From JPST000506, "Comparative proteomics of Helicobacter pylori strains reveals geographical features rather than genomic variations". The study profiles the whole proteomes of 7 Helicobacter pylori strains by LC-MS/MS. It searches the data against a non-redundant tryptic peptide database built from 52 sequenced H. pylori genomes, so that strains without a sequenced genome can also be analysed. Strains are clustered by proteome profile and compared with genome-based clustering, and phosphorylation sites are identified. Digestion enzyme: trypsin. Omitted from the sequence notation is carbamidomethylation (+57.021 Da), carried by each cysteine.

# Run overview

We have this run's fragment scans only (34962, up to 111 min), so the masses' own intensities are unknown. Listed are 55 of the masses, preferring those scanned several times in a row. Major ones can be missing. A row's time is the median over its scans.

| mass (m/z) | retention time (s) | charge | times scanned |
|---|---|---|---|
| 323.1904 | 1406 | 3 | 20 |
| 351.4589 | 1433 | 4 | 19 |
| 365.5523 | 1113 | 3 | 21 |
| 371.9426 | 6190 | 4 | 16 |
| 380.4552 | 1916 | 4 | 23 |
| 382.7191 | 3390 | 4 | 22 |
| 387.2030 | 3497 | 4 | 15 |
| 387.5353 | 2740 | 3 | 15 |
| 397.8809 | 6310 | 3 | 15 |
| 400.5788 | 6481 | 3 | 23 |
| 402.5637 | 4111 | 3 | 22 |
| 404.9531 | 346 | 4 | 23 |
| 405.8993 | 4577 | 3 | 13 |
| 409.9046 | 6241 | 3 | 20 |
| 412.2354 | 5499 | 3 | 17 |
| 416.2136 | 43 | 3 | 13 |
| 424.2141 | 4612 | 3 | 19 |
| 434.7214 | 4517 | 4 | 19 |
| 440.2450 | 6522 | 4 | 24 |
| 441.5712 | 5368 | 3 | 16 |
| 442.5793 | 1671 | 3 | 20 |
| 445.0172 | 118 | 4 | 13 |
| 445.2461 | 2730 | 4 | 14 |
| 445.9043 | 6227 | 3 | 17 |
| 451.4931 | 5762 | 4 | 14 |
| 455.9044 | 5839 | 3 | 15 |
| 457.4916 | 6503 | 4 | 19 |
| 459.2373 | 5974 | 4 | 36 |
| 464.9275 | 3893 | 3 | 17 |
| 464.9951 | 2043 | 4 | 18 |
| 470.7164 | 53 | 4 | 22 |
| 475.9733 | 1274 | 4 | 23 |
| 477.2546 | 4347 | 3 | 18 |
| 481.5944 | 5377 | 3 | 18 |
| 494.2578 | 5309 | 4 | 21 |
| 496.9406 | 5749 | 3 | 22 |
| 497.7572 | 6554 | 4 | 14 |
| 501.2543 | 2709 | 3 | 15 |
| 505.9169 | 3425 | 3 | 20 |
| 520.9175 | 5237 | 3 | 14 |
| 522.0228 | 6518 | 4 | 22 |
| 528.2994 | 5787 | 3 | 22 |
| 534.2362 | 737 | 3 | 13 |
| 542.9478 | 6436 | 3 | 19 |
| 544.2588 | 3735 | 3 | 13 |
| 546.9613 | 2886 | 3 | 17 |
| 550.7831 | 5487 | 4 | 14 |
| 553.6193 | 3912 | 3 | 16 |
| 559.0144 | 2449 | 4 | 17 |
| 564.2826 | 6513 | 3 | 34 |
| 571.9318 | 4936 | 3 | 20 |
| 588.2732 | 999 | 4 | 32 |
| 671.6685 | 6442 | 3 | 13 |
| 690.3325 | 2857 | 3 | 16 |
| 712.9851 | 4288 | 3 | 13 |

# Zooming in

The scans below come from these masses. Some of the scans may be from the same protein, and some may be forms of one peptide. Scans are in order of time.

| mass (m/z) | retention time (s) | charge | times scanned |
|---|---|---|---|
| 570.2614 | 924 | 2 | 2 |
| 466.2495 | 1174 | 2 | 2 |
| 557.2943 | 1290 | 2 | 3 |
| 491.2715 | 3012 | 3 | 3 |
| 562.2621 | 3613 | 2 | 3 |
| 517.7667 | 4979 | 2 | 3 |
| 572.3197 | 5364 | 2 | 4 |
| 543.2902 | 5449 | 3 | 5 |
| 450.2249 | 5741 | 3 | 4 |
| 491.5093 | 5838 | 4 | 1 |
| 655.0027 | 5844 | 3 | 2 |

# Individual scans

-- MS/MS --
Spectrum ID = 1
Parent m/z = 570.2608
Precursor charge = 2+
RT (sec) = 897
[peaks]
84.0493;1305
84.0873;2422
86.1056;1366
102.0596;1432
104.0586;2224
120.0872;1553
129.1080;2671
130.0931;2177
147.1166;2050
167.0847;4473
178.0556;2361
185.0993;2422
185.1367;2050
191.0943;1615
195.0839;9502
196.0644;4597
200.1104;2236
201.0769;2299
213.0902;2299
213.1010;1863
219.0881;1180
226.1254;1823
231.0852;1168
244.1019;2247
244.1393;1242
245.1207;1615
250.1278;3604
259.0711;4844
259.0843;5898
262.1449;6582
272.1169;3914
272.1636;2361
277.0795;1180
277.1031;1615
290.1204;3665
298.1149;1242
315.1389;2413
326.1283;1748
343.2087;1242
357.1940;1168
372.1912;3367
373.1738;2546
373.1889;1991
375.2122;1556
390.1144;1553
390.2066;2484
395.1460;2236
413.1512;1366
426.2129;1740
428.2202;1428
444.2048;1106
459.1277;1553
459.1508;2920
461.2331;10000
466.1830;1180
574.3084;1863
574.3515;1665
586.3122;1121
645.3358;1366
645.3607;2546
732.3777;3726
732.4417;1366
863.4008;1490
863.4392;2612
Identified fragments:
mz,ion
262.1449,y2
461.2331,y4
574.3084,y5
645.3607,y6
732.3777,y7
863.4392,y8
372.1912,y3-18
373.1738,y3-17
444.2048,y4-17
259.0711,b2-18
390.1144,b3-18
Putative peptide: EM(+15.99)MSAIAQDK (very high, 98%)

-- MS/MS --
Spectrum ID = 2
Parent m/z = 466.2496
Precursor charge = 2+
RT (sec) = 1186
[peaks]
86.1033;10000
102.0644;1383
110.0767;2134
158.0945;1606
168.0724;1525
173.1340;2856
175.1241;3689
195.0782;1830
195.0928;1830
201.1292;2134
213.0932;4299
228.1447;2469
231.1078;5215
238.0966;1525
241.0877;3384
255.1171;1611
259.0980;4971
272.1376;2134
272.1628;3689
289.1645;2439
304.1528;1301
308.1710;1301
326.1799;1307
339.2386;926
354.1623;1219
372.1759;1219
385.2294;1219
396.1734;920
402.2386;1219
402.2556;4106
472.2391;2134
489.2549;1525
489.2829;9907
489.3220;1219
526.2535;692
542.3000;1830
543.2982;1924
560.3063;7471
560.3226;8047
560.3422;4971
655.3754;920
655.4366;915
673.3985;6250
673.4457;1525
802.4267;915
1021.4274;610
Identified fragments:
mz,ion
289.1645,y2
402.2386,y3
489.2829,y4
560.3226,y5
673.3985,y6
802.4267,y7
372.1759,b3
158.0945,y1-17
272.1376,y2-17
542.3000,y5-18
543.2982,y5-17
354.1623,b3-18
272.1628,internal IAS
Putative peptide: EEIASINR (very high, 99%)

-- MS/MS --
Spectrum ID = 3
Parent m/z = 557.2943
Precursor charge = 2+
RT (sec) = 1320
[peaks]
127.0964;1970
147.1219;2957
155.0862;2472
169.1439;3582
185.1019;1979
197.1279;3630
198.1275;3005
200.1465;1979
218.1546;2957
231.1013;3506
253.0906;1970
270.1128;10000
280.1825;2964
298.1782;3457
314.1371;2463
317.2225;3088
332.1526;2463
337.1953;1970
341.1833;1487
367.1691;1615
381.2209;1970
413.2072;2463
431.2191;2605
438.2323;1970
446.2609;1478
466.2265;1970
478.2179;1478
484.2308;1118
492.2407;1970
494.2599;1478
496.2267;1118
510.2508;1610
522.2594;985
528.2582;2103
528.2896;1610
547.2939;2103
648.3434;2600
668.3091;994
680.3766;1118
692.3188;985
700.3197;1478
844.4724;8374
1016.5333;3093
Identified fragments:
mz,ion
317.2225,y3
446.2609,y4
648.3434,y6
844.4724,y8
1016.5333,y10
270.1128,b3
466.2265,b5
438.2323,a5
298.1782,internal PVT
Putative peptide: PGDPVTTEVAK (high, 95%)

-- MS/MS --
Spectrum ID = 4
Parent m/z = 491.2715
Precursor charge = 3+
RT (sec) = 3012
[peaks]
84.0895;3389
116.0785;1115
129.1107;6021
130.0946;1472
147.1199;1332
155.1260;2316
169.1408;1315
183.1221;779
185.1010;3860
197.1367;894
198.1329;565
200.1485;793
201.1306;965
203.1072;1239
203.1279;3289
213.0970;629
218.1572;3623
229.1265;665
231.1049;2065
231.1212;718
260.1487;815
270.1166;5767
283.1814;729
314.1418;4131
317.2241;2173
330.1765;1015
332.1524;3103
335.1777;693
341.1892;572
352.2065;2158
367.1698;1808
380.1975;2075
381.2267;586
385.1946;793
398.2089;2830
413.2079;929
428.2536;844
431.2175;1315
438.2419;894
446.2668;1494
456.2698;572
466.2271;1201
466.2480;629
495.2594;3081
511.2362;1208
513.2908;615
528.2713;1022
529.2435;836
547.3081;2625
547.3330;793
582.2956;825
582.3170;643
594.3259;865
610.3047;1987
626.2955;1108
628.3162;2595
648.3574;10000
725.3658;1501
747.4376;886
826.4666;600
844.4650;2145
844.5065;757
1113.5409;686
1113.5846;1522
Relative to scan 3, this peptide measures about 358.22 Da heavier. Recurring here: scan 3's y3, y4, y6 and y8. Moved by the same mass: that scan's b3 to 628.3162 (b6 here).
Identified fragments:
mz,ion
317.2241,y3
446.2668,y4
547.3081,y5
648.3574,y6
747.4376,y7
844.4650,y8
1113.5846,y11
231.1212,b2
456.2698,b4
513.2908,b5
628.3162,b6
725.3658,b7
428.2536,y4-18
826.4666,y8-18
610.3047,b6-18
398.2089,internal KPGD
413.2079,internal DPVT
431.2175,internal VTTE
528.2713,internal PVTTE
Putative peptide: VMKPGDPVTTEVAK (very high, 99%)

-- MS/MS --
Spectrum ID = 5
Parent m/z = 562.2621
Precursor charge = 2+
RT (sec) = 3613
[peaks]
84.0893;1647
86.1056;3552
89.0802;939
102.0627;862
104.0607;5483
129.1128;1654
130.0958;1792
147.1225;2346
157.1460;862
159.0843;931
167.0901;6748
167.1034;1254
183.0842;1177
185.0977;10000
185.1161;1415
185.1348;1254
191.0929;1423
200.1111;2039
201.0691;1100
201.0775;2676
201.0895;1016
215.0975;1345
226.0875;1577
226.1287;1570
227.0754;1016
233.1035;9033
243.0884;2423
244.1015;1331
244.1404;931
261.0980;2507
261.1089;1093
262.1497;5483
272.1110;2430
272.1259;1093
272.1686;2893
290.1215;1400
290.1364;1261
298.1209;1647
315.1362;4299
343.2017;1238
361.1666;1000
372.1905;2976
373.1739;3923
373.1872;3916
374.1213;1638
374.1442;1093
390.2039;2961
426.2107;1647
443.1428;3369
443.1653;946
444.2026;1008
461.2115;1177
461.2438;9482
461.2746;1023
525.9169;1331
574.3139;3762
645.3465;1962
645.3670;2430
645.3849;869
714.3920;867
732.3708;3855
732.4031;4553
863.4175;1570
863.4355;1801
Against scan 1, the neutral mass is about 16.00 Da lighter. Shared peaks include scan 1's y4, y5, y6 and y8.
Identified fragments:
mz,ion
390.2039,y3
461.2438,y4
574.3139,y5
645.3465,y6
732.4031,y7
863.4355,y8
261.0980,b2
372.1905,y3-18
373.1739,y3-17
444.2026,y4-17
714.3920,y7-18
374.1213,b3-18
272.1110,internal MSA-18
290.1215,internal MSA
315.1362,internal AQD
343.2017,internal SAIA
Putative peptide: EMMSAIAQDK (very high, 99%)

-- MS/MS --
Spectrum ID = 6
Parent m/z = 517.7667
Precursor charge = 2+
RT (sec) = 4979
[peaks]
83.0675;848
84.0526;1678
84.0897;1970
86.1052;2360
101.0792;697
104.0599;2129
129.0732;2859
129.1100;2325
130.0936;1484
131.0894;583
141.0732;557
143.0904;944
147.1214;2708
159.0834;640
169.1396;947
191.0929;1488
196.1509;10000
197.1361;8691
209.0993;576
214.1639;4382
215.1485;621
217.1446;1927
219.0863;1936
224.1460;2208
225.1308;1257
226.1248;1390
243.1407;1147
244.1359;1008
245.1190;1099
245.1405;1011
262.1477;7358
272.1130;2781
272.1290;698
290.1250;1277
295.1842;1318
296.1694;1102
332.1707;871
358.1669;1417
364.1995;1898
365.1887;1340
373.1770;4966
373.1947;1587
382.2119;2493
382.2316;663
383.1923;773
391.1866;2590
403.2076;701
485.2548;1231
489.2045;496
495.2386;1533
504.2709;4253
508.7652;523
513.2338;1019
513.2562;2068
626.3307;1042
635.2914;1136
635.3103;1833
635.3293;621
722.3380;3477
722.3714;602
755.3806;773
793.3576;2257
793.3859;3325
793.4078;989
Identified fragments:
mz,ion
391.1866,y3
504.2709,y4
635.3103,y5
722.3380,y6
793.3859,y7
244.1359,y2-18
245.1190,y2-17
373.1770,y3-18
295.1842,b3-18
382.2119,b4-18
383.1923,b4-17
513.2562,b5-18
626.3307,b6-18
755.3806,b7-18
508.7652,parent-18^2
358.1669,internal LED
403.2076,internal IASM
489.2045,internal MLED
Putative peptide: QIASMLEDK (very high, 99%)

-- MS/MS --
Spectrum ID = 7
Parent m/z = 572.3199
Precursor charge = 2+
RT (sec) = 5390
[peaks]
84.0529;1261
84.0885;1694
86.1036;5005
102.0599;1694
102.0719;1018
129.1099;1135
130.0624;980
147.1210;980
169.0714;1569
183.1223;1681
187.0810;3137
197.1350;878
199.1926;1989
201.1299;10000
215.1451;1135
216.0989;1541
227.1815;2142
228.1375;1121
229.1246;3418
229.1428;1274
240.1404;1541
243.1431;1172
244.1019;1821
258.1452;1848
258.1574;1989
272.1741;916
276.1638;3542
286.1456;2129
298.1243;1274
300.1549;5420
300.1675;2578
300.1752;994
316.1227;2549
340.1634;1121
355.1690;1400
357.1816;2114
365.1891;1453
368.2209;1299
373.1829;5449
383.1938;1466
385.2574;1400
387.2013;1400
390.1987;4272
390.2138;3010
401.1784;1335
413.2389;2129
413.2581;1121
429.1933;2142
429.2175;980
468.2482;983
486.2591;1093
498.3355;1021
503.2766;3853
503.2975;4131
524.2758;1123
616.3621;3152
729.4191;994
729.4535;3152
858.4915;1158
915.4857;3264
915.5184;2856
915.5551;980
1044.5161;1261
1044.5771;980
Identified fragments:
mz,ion
390.1987,y3
503.2766,y4
616.3621,y5
729.4535,y6
858.4915,y7
915.5184,y8
1044.5771,y9
486.2591,y4-17
300.1752,y5-17^2
258.1452,a3
Putative peptide: VEGEIILNEK (very high, 99%)

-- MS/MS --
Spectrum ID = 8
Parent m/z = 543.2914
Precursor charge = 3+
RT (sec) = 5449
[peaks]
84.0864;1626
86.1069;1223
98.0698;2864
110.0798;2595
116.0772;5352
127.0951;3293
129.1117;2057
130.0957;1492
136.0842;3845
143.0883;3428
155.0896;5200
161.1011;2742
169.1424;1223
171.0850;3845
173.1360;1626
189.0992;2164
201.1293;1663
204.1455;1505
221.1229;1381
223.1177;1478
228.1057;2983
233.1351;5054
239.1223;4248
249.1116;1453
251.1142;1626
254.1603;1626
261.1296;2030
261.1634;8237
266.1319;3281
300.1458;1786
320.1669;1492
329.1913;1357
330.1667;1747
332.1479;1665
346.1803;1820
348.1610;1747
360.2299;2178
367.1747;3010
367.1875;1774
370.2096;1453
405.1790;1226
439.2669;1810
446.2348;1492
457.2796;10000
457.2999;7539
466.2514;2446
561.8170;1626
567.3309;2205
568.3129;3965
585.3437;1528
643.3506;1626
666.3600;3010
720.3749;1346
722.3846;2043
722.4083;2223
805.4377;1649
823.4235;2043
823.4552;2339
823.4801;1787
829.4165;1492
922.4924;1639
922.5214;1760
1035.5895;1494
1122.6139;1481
Identified fragments:
mz,ion
360.2299,y4
457.2796,y5
585.3437,y6
722.3846,y7
823.4552,y8
922.5214,y9
1035.5895,y10
1122.6139,y11
561.8170,y11^2
643.3506,y12^2
720.3749,y14^2
568.3129,y6-17
805.4377,y8-18
367.1747,internal THQ
405.1790,internal GPYS
Putative peptide: STGPYSLVTHQPVGGK (very high, 99%)

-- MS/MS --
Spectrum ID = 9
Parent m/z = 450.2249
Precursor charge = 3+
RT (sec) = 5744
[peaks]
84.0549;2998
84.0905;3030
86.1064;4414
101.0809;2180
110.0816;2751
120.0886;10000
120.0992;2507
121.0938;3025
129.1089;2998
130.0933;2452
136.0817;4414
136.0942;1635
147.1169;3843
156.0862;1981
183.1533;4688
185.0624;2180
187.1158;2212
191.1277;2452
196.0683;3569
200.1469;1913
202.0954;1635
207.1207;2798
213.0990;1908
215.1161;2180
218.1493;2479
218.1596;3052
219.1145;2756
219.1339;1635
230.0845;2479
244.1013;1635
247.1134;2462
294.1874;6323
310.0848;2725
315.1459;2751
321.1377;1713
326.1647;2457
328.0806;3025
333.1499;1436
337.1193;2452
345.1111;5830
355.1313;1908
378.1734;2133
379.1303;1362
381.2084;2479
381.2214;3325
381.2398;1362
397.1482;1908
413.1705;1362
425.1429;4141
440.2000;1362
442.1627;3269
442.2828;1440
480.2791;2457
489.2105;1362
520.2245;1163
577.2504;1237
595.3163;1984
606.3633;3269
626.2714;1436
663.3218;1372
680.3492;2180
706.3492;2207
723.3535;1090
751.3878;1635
Identified fragments:
mz,ion
218.1493,y2
381.2084,y3
480.2791,y4
595.3163,y5
723.3535,y6
442.1627,b4
626.2714,b6
706.3492,y6-17
328.0806,b3-17
Putative peptide: DNDPIAQDVYAK (high, 90%)

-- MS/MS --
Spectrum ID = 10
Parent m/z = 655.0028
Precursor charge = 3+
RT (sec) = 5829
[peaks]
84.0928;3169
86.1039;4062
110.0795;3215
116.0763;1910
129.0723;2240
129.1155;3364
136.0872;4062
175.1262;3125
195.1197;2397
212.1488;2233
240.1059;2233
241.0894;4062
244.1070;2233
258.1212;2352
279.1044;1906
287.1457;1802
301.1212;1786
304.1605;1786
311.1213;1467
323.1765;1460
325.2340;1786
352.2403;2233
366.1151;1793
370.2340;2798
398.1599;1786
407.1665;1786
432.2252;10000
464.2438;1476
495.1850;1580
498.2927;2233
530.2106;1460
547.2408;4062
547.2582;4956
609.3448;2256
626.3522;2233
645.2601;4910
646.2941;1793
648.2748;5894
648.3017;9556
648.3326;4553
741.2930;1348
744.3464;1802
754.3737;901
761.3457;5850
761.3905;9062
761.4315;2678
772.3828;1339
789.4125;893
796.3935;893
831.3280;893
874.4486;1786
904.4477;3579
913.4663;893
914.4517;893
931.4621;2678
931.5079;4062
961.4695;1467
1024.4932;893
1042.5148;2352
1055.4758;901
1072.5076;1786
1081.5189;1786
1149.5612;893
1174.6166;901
Identified fragments:
mz,ion
304.1605,y2
432.2252,y3
547.2408,y4
648.3017,y5
761.3905,y6
874.4486,y7
931.4621,y8
498.2927,b4
626.3522,b5
789.4125,b6
904.4477,b7
530.2106,y4-17
744.3464,y6-17
913.4663,y8-18
914.4517,y8-17
1042.5148,y9-17
352.2403,b3-18
609.3448,b5-17
772.3828,b6-17
1072.5076,b9-17
761.4315,a6
Putative peptide: KIQQQYDQGLLTDQER (very high, 99%)

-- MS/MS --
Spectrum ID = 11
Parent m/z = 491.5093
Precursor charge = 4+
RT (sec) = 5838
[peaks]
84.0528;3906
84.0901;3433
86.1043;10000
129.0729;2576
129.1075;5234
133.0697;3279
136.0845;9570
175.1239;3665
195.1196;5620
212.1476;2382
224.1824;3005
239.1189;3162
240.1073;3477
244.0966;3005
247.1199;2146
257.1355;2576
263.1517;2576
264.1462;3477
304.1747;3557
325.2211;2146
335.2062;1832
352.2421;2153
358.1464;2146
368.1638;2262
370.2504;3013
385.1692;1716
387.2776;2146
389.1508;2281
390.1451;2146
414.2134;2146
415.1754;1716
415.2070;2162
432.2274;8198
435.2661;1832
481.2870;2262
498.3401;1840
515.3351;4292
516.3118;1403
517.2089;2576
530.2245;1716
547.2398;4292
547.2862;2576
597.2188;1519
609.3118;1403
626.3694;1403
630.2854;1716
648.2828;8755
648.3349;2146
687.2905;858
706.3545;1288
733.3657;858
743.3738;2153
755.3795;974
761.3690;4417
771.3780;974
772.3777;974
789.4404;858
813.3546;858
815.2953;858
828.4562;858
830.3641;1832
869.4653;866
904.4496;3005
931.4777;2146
The same neutral mass as scan 10, at another charge and at about the same time. The peaks in common include that scan's b7, y3, y4 and y8.
Identified fragments:
mz,ion
432.2274,y3
547.2398,y4
648.2828,y5
761.3690,y6
931.4777,y8
370.2504,b3
626.3694,b5
789.4404,b6
904.4496,b7
414.2134,y3-18
530.2245,y4-17
630.2854,y5-18
743.3738,y6-18
Putative peptide: KIQQQYDQGLLTDQER (very high, 99%)

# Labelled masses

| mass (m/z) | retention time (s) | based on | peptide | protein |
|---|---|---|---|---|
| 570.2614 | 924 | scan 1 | EM(+15.99)MSAIAQDK | a variant or close relative of rpoBC |
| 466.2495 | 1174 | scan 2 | EEIASINR | rpoBC |
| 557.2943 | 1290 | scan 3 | PGDPVTTEVAK | rpoBC |
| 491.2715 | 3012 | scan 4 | VMKPGDPVTTEVAK | rpoBC |
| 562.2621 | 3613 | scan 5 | EMMSAIAQDK | a variant or close relative of rpoBC |
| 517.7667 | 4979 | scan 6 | QIASMLEDK | a variant or close relative of rpoBC |
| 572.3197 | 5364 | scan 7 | VEGEIILNEK | a variant or close relative of rpoBC |
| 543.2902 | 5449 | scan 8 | STGPYSLVTHQPVGGK | rpoBC |
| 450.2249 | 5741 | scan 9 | DNDPIAQDVYAK | rpoBC |
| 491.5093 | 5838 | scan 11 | KIQQQYDQGLLTDQER | rpoBC |
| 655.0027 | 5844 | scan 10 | KIQQQYDQGLLTDQER | rpoBC |

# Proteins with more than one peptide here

- Scans 1, 2, 3, 4, 5, 6, 7, 8, 9, 10 and 11: 9 peptides of Bifunctional DNA-directed RNA polymerase subunit beta-beta' (rpoBC, O25806) or of its close relatives.